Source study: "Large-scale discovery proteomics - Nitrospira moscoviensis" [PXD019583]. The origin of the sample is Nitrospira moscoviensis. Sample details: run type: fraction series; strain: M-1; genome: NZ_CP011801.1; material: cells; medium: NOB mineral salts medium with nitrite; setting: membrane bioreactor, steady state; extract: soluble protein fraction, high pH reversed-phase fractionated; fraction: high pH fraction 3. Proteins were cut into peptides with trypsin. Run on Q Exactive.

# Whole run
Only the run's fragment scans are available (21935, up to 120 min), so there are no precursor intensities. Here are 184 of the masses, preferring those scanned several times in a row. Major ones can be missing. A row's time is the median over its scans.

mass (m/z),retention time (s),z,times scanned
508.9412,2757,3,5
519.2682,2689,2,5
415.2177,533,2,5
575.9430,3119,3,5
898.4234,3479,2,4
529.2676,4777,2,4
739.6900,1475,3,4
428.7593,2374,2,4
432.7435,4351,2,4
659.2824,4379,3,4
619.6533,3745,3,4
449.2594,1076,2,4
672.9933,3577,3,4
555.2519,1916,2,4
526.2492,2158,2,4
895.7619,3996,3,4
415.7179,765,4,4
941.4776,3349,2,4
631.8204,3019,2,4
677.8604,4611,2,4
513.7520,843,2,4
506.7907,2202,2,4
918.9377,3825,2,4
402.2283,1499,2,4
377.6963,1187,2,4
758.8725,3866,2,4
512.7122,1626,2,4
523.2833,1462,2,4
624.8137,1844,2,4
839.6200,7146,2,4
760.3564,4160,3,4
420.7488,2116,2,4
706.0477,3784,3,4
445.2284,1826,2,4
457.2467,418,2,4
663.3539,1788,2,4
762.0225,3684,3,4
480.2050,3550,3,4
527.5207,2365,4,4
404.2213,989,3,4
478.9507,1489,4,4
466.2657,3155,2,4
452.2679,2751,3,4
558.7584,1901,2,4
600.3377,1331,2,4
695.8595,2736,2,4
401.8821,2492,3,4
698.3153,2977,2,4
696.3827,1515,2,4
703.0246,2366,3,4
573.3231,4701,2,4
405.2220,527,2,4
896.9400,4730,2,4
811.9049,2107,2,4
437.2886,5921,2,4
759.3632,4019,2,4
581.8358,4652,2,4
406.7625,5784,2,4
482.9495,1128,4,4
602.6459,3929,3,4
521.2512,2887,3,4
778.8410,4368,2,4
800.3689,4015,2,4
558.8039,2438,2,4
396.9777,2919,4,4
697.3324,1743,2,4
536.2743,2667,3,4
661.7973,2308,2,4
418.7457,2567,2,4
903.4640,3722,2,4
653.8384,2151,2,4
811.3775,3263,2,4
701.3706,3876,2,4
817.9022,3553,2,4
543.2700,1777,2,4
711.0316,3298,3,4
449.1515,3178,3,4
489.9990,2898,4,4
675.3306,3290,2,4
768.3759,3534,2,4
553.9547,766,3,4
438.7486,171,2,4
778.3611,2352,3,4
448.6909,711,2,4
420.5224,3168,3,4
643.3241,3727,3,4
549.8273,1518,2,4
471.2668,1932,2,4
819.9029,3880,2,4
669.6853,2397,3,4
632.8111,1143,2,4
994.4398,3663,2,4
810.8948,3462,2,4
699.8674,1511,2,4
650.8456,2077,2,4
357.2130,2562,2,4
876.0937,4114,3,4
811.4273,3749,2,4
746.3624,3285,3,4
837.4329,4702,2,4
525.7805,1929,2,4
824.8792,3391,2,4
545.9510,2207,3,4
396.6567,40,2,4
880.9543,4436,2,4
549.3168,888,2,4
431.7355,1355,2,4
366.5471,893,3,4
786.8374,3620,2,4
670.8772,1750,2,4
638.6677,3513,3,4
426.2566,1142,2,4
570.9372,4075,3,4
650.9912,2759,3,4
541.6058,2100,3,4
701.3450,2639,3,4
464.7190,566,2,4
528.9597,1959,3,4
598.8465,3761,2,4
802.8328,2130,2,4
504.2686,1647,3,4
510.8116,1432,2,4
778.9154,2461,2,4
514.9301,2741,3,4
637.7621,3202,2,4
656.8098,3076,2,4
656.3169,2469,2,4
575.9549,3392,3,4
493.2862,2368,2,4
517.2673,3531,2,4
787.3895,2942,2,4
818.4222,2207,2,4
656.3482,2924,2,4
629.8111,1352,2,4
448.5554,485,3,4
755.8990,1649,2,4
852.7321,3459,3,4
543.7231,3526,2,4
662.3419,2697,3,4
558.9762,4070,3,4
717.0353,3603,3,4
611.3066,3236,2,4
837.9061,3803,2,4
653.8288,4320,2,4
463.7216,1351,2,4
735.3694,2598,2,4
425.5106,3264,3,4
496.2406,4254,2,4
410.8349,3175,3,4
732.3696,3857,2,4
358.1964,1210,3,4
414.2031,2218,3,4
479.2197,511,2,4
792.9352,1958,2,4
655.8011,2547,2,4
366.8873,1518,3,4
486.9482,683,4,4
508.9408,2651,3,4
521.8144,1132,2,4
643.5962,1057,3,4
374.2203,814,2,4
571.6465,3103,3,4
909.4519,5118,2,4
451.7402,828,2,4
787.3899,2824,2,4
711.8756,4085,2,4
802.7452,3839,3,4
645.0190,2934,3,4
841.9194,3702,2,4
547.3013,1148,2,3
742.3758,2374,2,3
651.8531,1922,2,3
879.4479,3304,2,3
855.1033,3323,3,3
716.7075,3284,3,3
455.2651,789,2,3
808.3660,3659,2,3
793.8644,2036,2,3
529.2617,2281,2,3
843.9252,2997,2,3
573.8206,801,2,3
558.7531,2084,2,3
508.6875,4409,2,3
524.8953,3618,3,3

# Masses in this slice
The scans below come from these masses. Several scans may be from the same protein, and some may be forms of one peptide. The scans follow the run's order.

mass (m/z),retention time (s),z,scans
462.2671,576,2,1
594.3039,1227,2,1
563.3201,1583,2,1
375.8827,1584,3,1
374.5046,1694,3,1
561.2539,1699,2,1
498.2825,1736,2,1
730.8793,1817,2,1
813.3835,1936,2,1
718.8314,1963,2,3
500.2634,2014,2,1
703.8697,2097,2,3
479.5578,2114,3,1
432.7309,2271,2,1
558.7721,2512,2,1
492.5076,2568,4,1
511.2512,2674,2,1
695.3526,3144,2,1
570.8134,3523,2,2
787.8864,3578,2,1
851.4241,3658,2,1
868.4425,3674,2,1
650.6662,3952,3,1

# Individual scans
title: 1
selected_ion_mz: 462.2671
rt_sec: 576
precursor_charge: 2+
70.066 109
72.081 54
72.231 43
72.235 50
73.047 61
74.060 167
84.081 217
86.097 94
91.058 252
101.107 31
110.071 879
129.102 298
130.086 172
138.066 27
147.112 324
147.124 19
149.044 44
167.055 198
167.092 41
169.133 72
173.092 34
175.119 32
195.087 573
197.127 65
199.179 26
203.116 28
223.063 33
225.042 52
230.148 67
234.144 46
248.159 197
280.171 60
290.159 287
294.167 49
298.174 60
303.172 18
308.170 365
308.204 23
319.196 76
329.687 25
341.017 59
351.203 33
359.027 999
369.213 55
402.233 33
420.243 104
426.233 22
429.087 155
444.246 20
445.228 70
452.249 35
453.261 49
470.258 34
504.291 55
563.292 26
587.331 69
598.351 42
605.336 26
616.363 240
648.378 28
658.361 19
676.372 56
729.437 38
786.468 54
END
Ranked matches:
- HGIPVTATK, very high
Fragment annotation:
70.066  immonium P
72.081  immonium V
74.060  immonium T
84.081  immonium K-NH3
86.097  immonium L/I
101.107  immonium K
110.071  immonium H
129.102  y1-H2O
130.086  y1-NH3
147.112  y1
167.092  a2
169.133  internal PV-CO
173.092  internal TA
195.087  b2
197.127  internal PV
203.116  b4²⁺
230.148  y2-H2O
248.159  y2
290.159  b3-H2O
294.167  b6-H2O²⁺
298.174  internal PVT
303.172  b6²⁺
308.170  b3
319.196  y3
329.687  b7-H2O²⁺
369.213  internal PVTA
402.233  y4-H2O
420.243  y4
453.261  parent-H2O²⁺
470.258  internal PVTAT
504.291  b5
587.331  b6-H2O
598.351  y6-H2O
605.336  b6
616.363  y6
648.378  a7
658.361  b7-H2O
676.372  b7
786.468  y8

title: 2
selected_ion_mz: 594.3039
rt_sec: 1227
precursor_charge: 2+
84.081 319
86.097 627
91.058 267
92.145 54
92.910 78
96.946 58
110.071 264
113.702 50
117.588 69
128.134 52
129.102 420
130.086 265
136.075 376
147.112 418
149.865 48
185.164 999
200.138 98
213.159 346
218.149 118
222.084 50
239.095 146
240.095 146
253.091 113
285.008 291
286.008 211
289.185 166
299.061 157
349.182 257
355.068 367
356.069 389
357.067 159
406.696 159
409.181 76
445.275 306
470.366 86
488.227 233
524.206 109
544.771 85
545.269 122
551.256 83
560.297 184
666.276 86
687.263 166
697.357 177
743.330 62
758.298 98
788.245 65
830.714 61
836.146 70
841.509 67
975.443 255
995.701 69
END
Ranked matches:
- VLYDHDGVAAK, very high
Fragment annotation:
84.081  immonium K-NH3
86.097  immonium L/I
110.071  immonium H
129.102  y1-H2O
130.086  y1-NH3
136.075  immonium Y
147.112  y1
185.164  a2
200.138  y2-H2O
213.159  b2
218.149  y2
253.091  internal DH
289.185  y3
349.182  y7²⁺
406.696  y8²⁺
409.181  internal HDGV
445.275  y5
488.227  y9²⁺
544.771  y10²⁺
560.297  y6
697.357  y7
743.330  b6
975.443  y9

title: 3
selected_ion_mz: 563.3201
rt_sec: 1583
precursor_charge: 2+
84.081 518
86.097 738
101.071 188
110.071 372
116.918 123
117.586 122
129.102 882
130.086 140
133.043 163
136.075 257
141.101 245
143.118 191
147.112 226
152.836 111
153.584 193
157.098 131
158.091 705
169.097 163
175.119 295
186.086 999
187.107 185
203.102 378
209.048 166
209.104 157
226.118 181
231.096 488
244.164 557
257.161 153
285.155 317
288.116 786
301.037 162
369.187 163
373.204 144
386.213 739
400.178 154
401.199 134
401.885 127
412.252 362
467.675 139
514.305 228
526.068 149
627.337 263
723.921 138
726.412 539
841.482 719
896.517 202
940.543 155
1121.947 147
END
Ranked matches:
- NAVDVLKPGGR, very high
Fragment annotation:
84.081  immonium K-NH3
86.097  immonium L/I
158.091  a2
175.119  y1
186.086  b2
257.161  a3
285.155  b3
369.187  y4-NH3
386.213  y4
400.178  b4
514.305  y5
841.482  y8
940.543  y9
Probably mixed in: TEGIVSGAPAPK, charge 2, m/z 563.81; its peaks: y1 147.112, b2 231.096, y2 244.164, b3 288.116, b4 401.199, y4 412.252, y7 627.337, y8 726.412, y10 896.517

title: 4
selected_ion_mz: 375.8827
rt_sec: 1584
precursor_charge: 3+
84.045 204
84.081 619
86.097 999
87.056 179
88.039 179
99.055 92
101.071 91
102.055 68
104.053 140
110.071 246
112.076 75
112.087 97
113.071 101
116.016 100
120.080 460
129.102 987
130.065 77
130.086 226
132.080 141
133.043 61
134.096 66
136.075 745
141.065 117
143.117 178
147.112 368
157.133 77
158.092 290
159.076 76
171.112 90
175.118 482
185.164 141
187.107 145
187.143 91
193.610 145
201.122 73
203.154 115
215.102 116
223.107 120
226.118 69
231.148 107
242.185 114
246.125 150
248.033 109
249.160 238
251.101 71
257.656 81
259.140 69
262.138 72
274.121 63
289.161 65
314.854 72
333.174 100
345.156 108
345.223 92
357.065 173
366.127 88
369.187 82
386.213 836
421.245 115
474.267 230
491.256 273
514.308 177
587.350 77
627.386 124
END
Same neutral mass as scan 3, at another charge and at about the same time. The peaks in common include that scan's y1, y4 and y5.
Ranked matches:
- NAVDVLKPGGR, very high
Fragment annotation:
84.081  immonium K-NH3
86.097  immonium L/I
87.056  a1
88.039  immonium D
112.087  immonium R-NH3
158.092  a2
175.118  y1
193.610  y4²⁺
257.656  y5²⁺
289.161  y3
369.187  y4-NH3
386.213  y4
421.245  y8²⁺
514.308  y5
627.386  y6

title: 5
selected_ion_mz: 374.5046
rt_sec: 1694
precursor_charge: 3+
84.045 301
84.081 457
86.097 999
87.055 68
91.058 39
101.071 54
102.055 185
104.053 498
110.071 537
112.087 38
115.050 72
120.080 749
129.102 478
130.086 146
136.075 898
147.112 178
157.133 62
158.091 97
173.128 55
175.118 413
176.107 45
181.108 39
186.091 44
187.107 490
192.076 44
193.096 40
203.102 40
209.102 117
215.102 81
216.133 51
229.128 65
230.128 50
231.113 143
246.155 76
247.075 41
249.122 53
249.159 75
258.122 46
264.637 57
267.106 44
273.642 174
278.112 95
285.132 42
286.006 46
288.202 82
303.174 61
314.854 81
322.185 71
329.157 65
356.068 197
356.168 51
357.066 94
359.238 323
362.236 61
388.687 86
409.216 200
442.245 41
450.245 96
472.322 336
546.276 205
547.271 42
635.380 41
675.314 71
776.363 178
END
Ranked matches:
- MDVTEHSFR, very high
Fragment annotation:
84.045  immonium E-H2O
102.055  immonium E
104.053  immonium M
110.071  immonium H
112.087  immonium R-NH3
120.080  immonium F
158.091  y1-NH3
175.118  y1
247.075  b2
264.637  y4-H2O²⁺
273.642  y4²⁺
322.185  y2
329.157  y5-H2O²⁺
388.687  y6²⁺
409.216  y3
546.276  y4
675.314  y5
776.363  y6

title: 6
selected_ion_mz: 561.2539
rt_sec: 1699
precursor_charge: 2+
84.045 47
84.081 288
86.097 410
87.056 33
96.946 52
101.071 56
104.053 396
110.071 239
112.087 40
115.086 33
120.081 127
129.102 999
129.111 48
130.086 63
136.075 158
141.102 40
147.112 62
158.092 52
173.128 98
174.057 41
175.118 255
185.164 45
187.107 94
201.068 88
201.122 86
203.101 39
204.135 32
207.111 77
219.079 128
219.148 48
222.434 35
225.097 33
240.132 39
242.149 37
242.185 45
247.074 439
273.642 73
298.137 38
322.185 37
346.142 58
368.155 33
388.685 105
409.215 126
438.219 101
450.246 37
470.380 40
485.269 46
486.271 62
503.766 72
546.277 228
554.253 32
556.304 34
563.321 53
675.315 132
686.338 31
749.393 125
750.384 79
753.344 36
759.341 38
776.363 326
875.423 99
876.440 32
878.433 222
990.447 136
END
The same neutral mass as scan 5, at another charge and at about the same time. The peaks in common include scan 5's y1, y2, y3, y4, y4²⁺, y5, y6 and y6²⁺.
Ranked matches:
- MDVTEHSFR, very high
Fragment annotation:
84.045  immonium E-H2O
104.053  immonium M
110.071  immonium H
112.087  immonium R-NH3
120.081  immonium F
129.111  immonium R
158.092  y1-NH3
173.128  internal VT-CO
175.118  y1
201.122  internal VT
219.079  a2
225.097  internal HS
247.074  b2
273.642  y4²⁺
322.185  y2
346.142  b3
368.155  internal TEH
388.685  y6²⁺
409.215  y3
438.219  y7²⁺
546.277  y4
675.315  y5
759.341  y6-NH3
776.363  y6
875.423  y7
990.447  y8

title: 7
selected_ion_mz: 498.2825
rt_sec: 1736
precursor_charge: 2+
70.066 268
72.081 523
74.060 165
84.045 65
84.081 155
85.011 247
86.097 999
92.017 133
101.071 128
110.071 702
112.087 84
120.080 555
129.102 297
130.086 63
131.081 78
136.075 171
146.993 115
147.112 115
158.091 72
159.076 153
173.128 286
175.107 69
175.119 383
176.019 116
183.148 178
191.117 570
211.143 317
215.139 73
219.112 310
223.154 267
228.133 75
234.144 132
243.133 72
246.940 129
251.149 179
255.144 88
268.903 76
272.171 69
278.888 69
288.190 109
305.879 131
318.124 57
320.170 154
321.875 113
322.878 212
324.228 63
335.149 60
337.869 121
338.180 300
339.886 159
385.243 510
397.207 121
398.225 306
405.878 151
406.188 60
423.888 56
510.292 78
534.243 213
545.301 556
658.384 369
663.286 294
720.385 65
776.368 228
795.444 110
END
Ranked matches:
- TGVQVIYSK via the M+1 peak, moderate
Fragment annotation:
72.081  immonium V
74.060  a1
84.045  immonium Q-NH3
84.081  immonium K-NH3
86.097  immonium L/I
101.071  immonium Q
129.102  y1-H2O
130.086  y1-NH3
131.081  a2
136.075  immonium Y
147.112  y1
159.076  b2
234.144  y2
397.207  y3
510.292  y4
720.385  y6-NH3

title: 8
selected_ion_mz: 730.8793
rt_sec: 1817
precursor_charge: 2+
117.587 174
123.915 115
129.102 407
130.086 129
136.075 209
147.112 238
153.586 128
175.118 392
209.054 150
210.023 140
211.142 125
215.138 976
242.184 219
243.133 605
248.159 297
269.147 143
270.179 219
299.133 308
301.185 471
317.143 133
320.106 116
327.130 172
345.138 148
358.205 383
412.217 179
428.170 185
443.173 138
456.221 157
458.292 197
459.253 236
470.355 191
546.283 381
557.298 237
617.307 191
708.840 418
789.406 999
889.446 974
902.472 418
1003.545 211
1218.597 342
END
Ranked matches:
- IESGATITAASTGPGK, very high
Fragment annotation:
129.102  y1-H2O
130.086  y1-NH3
147.112  y1
215.138  a2
243.133  b2
301.185  y3
317.143  internal SGAT
345.138  internal ESGA
358.205  y4
459.253  y5
546.283  y6
557.298  y13-H2O²⁺
789.406  y9
1003.545  y11

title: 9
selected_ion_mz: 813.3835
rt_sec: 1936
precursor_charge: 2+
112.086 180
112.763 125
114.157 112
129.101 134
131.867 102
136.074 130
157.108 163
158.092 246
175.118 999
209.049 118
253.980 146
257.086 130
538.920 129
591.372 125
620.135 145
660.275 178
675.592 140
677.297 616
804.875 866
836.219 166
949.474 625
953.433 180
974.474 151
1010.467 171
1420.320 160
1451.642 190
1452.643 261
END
Ranked matches:
- RQYNDLYGPTAGDR, high
Fragment annotation:
112.086  immonium R-NH3
136.074  immonium Y
157.108  y1-H2O
158.092  y1-NH3
175.118  y1
660.275  b5-NH3
677.297  b5
804.875  parent-NH3²⁺
949.474  y9
953.433  b7
1010.467  b8
1451.642  b13
1452.643  y13-NH3

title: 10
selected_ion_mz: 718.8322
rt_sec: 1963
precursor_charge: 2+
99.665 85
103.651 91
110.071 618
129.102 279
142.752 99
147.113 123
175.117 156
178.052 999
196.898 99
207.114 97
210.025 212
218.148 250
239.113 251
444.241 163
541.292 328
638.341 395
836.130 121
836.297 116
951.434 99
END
Ranked matches:
- HTEMNWPPPEAK, very high
Fragment annotation:
110.071  immonium H
129.102  y1-H2O
147.113  y1
218.148  y2
239.113  b2
444.241  y4
541.292  y5
638.341  y6

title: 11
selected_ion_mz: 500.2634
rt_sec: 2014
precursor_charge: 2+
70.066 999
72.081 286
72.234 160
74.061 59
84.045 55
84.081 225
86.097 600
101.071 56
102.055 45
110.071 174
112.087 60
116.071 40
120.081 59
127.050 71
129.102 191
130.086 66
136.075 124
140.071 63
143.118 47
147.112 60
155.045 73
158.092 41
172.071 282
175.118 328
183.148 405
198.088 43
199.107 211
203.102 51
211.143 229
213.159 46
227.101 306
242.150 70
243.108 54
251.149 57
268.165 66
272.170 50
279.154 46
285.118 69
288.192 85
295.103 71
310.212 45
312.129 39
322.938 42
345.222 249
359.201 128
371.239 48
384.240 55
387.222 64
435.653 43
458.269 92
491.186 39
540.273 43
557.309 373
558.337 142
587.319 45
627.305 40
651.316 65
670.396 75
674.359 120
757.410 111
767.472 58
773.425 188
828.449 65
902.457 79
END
Ranked matches:
- GNASLPDGLR, very high
Fragment annotation:
70.066  immonium P
86.097  immonium L/I
112.087  immonium R-NH3
155.045  b2-NH3
158.092  y1-NH3
172.071  b2
175.118  y1
183.148  internal LP-CO
211.143  internal LP
243.108  b3
279.154  y5²⁺
312.129  b4-H2O
345.222  y3
540.273  b6
557.309  y5
670.396  y6
757.410  y7
828.449  y8

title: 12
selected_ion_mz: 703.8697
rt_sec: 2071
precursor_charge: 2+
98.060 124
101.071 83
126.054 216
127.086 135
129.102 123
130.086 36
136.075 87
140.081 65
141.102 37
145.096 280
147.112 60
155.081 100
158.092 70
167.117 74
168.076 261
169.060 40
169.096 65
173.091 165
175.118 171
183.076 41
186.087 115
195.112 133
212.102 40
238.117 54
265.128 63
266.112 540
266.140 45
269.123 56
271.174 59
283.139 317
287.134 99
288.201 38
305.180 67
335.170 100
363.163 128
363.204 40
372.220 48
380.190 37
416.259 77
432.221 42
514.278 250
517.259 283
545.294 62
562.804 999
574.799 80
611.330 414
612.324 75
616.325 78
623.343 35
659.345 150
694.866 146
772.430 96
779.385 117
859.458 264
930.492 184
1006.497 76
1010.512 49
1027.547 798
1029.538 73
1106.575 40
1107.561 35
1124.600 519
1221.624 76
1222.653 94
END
Ranked matches:
- QGPPPASINEQIR, very high
Fragment annotation:
101.071  a1
127.086  internal GP-CO
141.102  internal PA-CO
155.081  internal GP
158.092  a2
167.117  internal PP-CO
168.076  b2-H2O
169.060  b2-NH3
169.096  internal PA
175.118  y1
186.087  b2
195.112  internal PP
265.128  b3-H2O
266.112  b3-NH3
271.174  y2-NH3
283.139  b3
288.201  y2
363.163  b4-NH3
363.204  internal PPPA
380.190  b4
416.259  y3
514.278  y9²⁺
562.804  y10²⁺
611.330  y11²⁺
659.345  y5
694.866  parent-H2O²⁺
772.430  y6
859.458  y7
930.492  y8
1010.512  y9-NH3
1027.547  y9
1124.600  y10

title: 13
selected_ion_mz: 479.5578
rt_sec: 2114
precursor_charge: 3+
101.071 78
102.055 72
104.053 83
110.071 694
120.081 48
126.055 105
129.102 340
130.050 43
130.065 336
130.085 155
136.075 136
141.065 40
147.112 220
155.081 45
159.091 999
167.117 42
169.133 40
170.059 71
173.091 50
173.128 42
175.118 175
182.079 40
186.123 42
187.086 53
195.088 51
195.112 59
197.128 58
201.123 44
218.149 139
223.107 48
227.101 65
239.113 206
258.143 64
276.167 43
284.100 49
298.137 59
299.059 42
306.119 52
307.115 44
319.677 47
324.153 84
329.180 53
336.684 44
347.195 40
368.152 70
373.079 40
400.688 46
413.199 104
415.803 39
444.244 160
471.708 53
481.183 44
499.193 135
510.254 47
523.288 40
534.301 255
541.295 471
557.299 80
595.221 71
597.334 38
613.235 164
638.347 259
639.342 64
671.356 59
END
The same neutral mass as scan 10, at another charge, but 3 min later. The peaks in common include scan 10's b2, y1, y2, y4, y5 and y6.
Ranked matches:
- HTEMNWPPPEAK, very high
Fragment annotation:
102.055  immonium E
104.053  immonium M
110.071  immonium H
129.102  y1-H2O
130.085  y1-NH3
147.112  y1
159.091  immonium W
167.117  internal PP-CO
195.112  internal PP
201.123  y2-NH3
218.149  y2
227.101  internal PE
239.113  b2
298.137  internal PEA
319.677  y6²⁺
324.153  internal PPE
329.180  y3-H2O
347.195  y3
368.152  b3
444.244  y4
481.183  b4-H2O
499.193  b4
523.288  y5-H2O
541.295  y5
595.221  b5-H2O
613.235  b5
638.347  y6

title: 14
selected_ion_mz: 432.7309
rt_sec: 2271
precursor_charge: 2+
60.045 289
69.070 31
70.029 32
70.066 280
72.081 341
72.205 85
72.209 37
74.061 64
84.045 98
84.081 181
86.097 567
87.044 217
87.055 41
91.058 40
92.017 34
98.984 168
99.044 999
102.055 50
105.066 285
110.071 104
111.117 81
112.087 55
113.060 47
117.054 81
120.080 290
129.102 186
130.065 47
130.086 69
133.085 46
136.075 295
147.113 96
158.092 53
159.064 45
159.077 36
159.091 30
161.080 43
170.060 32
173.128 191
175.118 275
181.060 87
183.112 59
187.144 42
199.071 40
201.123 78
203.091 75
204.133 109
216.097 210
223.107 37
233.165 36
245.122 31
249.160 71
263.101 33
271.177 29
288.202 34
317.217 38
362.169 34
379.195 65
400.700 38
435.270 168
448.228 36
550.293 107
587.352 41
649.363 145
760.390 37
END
Ranked matches:
- SQVDFLR, very high
Fragment annotation:
60.045  a1
72.081  immonium V
84.045  immonium Q-NH3
86.097  immonium L/I
112.087  immonium R-NH3
120.080  immonium F
158.092  y1-NH3
175.118  y1
199.071  b2-NH3
216.097  b2
271.177  y2-NH3
288.202  y2
362.169  internal VDF
435.270  y3
550.293  y4
649.363  y5
760.390  y6-NH3

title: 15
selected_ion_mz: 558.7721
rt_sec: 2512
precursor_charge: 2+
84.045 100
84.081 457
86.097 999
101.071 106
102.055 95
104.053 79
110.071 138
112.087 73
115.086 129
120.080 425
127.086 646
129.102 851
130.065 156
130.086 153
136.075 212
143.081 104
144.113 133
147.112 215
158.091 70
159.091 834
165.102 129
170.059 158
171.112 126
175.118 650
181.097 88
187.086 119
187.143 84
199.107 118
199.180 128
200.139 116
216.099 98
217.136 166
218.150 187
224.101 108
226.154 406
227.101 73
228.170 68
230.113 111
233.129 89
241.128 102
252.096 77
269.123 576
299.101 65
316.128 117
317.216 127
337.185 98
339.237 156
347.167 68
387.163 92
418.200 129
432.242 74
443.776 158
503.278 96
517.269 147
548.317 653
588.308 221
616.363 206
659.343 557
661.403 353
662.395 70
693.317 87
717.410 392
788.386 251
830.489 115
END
Ranked matches:
- AAWEAAVAGDR, very high
Fragment annotation:
84.045  immonium E-H2O
102.055  immonium E
112.087  immonium R-NH3
115.086  a2
143.081  b2
158.091  y1-NH3
159.091  immonium W
175.118  y1
347.167  y3
387.163  internal AWE
418.200  y4
517.269  y5
588.308  y6
659.343  y7
788.386  y8

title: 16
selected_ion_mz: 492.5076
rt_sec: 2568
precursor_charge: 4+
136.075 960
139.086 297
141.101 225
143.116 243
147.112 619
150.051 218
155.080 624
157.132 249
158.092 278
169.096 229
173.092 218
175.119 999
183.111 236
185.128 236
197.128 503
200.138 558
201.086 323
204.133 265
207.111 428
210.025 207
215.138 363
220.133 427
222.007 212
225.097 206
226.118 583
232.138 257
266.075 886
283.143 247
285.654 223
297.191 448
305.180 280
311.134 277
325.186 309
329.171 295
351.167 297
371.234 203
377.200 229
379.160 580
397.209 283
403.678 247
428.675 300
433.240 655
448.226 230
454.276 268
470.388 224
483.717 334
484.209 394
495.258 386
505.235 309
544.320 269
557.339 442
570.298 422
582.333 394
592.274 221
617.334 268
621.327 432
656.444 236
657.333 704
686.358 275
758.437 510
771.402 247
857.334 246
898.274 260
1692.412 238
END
Ranked matches:
- QAEIALKEGAEAVSHGATGK, high
Fragment annotation:
147.112  y1
204.133  y2
285.654  y6²⁺
305.180  y3
311.134  b3-H2O
329.171  y7²⁺
433.240  y5
495.258  b5-H2O
570.298  y6
657.333  y7

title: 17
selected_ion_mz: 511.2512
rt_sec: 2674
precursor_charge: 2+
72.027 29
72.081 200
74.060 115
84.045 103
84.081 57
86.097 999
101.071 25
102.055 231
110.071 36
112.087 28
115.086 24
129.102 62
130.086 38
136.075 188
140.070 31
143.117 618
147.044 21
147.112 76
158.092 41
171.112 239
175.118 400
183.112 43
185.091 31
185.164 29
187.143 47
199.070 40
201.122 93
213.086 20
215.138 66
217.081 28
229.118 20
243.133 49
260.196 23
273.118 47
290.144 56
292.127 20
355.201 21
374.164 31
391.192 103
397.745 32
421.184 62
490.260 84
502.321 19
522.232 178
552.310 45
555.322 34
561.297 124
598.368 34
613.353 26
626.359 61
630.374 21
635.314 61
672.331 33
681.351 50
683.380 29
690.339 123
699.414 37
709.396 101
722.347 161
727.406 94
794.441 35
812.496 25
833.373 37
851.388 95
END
Ranked matches:
- GLESLTMDR, very high
Fragment annotation:
74.060  immonium T
84.045  immonium E-H2O
86.097  immonium L/I
102.055  immonium E
112.087  immonium R-NH3
143.117  a2
158.092  y1-NH3
171.112  b2
175.118  y1
183.112  internal SL-H2O
187.143  internal LT-CO
199.070  internal ES-H2O
201.122  internal SL
215.138  internal LT
217.081  internal ES
243.133  internal LE
273.118  y2-NH3
290.144  y2
421.184  y3
522.232  y4
635.314  y5
722.347  y6
833.373  y7-H2O
851.388  y7

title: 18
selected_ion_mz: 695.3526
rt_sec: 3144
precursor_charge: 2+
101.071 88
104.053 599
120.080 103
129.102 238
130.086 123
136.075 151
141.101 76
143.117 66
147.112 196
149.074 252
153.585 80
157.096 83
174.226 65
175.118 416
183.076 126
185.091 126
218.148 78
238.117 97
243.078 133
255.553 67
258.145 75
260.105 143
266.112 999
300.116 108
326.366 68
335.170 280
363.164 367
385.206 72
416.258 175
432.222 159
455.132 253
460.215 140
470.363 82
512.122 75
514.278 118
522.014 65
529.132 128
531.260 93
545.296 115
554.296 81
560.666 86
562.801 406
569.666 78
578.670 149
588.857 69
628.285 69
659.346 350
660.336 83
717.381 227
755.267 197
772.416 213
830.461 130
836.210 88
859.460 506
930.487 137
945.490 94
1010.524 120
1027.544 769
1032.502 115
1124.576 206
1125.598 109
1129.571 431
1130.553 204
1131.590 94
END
Relative to scan 12, this peptide measures about 17.03 Da lighter. Recurring here: that scan's y5, y6, y7, y8, y9, y9²⁺, y10 and y10²⁺. Shifted by that mass: that scan's b3 to 266.112, b4 to 363.164.
Ranked matches:
- [Gln->pyro-Glu]-QGPPPASINEQIR, high
Fragment annotation:
101.071  immonium Q
175.118  y1
238.117  a3
266.112  b3
335.170  a4
363.164  b4
416.258  y3
432.222  a5
460.215  b5
514.278  y9²⁺
531.260  b6
545.296  y4
554.296  y10-NH3²⁺
562.801  y10²⁺
659.346  y5
772.416  y6
859.460  y7
930.487  y8
1010.524  y9-NH3
1027.544  y9
1124.576  y10
Probably mixed in: MQPSDISVDQIR, charge 2, m/z 694.84; its peaks: b2 260.105, y6 717.381, y7 830.461, y8 945.490, y10 1129.571

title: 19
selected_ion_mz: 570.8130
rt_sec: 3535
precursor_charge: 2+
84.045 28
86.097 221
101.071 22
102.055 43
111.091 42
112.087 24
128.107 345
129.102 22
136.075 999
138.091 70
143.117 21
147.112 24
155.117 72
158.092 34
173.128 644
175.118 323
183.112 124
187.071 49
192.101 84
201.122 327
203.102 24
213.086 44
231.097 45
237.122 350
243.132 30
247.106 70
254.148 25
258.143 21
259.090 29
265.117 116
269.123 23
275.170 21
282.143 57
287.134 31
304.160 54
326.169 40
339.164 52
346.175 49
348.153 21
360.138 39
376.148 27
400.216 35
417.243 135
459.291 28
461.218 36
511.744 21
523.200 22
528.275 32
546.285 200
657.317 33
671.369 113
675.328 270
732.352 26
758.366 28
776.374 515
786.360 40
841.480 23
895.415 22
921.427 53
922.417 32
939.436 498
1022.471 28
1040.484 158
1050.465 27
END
Ranked matches:
- EGLGLPDLAQK, high
Fragment annotation:
84.045  immonium E-H2O
86.097  immonium L/I
101.071  immonium Q
102.055  a1
129.102  y1-H2O
147.112  y1
187.071  b2
258.143  y2-NH3
275.170  y2
282.143  b3-H2O
339.164  b4-H2O
459.291  y4
671.369  y6
841.480  y8

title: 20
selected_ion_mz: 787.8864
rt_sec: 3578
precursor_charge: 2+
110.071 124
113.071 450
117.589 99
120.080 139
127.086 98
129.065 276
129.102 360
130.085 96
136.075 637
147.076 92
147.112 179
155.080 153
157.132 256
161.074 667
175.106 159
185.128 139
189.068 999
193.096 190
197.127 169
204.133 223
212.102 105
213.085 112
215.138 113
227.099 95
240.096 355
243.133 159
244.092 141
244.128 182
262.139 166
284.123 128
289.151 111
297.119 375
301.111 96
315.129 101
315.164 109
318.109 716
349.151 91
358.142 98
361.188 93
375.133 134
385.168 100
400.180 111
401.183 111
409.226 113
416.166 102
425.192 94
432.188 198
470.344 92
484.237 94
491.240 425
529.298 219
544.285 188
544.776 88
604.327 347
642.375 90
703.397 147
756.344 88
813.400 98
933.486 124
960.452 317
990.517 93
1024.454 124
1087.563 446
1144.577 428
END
Ranked matches:
- GMEIGPGTEVLSAEGK, very high
Fragment annotation:
129.102  y1-H2O
130.085  y1-NH3
147.112  y1
161.074  a2
189.068  b2
204.133  y2
212.102  internal GPG
315.164  y3-H2O
318.109  b3
385.168  internal PGTE
484.237  internal PGTEV
491.240  y5
544.285  y11²⁺
604.327  y6
703.397  y7
933.486  y9
990.517  y10
1087.563  y11
1144.577  y12

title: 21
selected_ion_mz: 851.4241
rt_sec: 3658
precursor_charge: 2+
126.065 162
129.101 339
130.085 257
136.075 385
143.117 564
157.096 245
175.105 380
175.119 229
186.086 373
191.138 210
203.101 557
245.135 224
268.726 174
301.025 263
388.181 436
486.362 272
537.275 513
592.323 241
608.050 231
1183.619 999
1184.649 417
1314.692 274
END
Ranked matches:
- TTGQMPNAGDAGDILIK, high
Fragment annotation:
129.101  y1-H2O
130.085  y1-NH3
175.105  a2
186.086  internal GQ
203.101  b2
388.181  b4
486.362  y4
592.323  y12²⁺
1183.619  y12
1314.692  y13

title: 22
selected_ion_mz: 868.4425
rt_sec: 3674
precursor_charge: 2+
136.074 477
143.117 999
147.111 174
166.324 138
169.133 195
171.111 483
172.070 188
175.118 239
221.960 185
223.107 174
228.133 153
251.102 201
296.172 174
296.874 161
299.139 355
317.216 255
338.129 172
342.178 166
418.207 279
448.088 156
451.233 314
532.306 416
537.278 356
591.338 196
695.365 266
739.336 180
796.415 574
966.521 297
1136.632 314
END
Ranked matches:
- AVGNEEGLAVTYSQLGK, very high
Fragment annotation:
136.074  immonium Y
143.117  a2
147.111  y1
171.111  b2
172.070  internal GN
223.107  internal YS-CO
228.133  b3
251.102  internal YS
317.216  y3
342.178  b4
532.306  y5
695.365  y6
796.415  y7
966.521  y9
1136.632  y11

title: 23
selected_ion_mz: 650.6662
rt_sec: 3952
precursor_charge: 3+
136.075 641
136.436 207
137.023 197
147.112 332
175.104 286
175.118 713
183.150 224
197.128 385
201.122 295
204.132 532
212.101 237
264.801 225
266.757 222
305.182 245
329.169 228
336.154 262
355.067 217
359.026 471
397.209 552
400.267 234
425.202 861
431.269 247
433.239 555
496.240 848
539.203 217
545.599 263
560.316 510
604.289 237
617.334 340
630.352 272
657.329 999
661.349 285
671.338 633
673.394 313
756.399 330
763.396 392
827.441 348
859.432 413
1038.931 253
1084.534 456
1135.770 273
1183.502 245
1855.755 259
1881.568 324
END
Against scan 16, this peptide measures about 17.02 Da lighter. The peaks in common include that scan's y1, y2, y3, y5, y7 and y7²⁺.
Ranked matches:
- [Gln->pyro-Glu]-QAEIALKEGAEAVSHGATGK, very high
Fragment annotation:
147.112  y1
204.132  y2
305.182  y3
329.169  y7²⁺
397.209  a4
425.202  b4
433.239  y5
496.240  b5
657.329  y7
671.338  y14²⁺
756.399  y8
763.396  y16²⁺
827.441  y9
1084.534  y12

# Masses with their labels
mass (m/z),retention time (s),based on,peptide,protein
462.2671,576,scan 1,HGIPVTATK,argG
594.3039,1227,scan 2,VLYDHDGVAAK,Polymerase nucleotidyl transferase domain-containing protein (A0A0K2GAX1)
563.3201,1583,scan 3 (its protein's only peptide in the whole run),NAVDVLKPGGR,mraW (rests on one peptide)
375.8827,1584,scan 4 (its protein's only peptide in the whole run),NAVDVLKPGGR,mraW (rests on one peptide)
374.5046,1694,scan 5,MDVTEHSFR,Uncharacterized protein (A0A0K2GI12)
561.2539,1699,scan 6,MDVTEHSFR,Uncharacterized protein (A0A0K2GI12)
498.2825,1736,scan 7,TGVQVIYSK via the M+1 peak (uncertain),-
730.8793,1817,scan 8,IESGATITAASTGPGK,Filamentous haemagglutinin FhaB/tRNA nuclease CdiA-like TPS domain-containing protein (A0A0K2GEA8)
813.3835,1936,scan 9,RQYNDLYGPTAGDR,ureC
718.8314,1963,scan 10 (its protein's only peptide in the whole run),HTEMNWPPPEAK,Uncharacterized protein (A0A0K2GHZ4) (rests on one peptide)
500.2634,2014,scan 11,GNASLPDGLR,ureC
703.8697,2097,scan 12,QGPPPASINEQIR,Polymerase nucleotidyl transferase domain-containing protein (A0A0K2GAX1)
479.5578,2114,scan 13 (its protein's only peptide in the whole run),HTEMNWPPPEAK,Uncharacterized protein (A0A0K2GHZ4) (rests on one peptide)
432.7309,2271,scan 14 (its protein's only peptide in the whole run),SQVDFLR,atoC (rests on one peptide)
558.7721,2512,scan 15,AAWEAAVAGDR,Uncharacterized protein (A0A0K2GE28)
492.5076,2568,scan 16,QAEIALKEGAEAVSHGATGK,argG
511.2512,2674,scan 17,GLESLTMDR,argG
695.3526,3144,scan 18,[Gln->pyro-Glu]-QGPPPASINEQIR,Polymerase nucleotidyl transferase domain-containing protein (A0A0K2GAX1)
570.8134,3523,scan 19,EGLGLPDLAQK,Uncharacterized protein (A0A0K2GI12)
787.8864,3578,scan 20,GMEIGPGTEVLSAEGK,ureC
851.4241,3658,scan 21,TTGQMPNAGDAGDILIK,Filamentous haemagglutinin FhaB/tRNA nuclease CdiA-like TPS domain-containing protein (A0A0K2GEA8)
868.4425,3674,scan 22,AVGNEEGLAVTYSQLGK,Uncharacterized protein (A0A0K2GE28)
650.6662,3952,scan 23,[Gln->pyro-Glu]-QAEIALKEGAEAVSHGATGK,argG

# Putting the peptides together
- Scans 1, 16, 17 and 23: 3 peptides of Argininosuccinate synthase (argG, A0A0K2G8A9). These scans cover residues 105-124, 166-174 and 290-298 of its 404 residues.
- Scans 2, 12 and 18: 2 peptides of Polymerase nucleotidyl transferase domain-containing protein (NITMOv2_1696, A0A0K2GAX1). These scans cover residues 127-137 and 148-160 of its 260 residues.
- Scans 5, 6 and 19: 2 peptides of Uncharacterized protein (NITMOv2_3875, A0A0K2GI12). These scans cover residues 1-9 and 180-190 of its 224 residues.
- Scans 8 and 21: 2 peptides of Filamentous haemagglutinin FhaB/tRNA nuclease CdiA-like TPS domain-containing protein (NITMOv2_2885, A0A0K2GEA8). These scans cover residues 748-763 and 820-836 of its 1423 residues.
- Scans 9, 11 and 20: 3 peptides of Urease subunit alpha (ureC, A0A0K2G9Q9). These scans cover residues 6-19, 112-127 and 200-209 of its 575 residues.
- Scans 15 and 22: 2 peptides of Uncharacterized protein (NITMOv2_2444, A0A0K2GE28). These scans cover residues 23-33 and 154-170 of its 254 residues.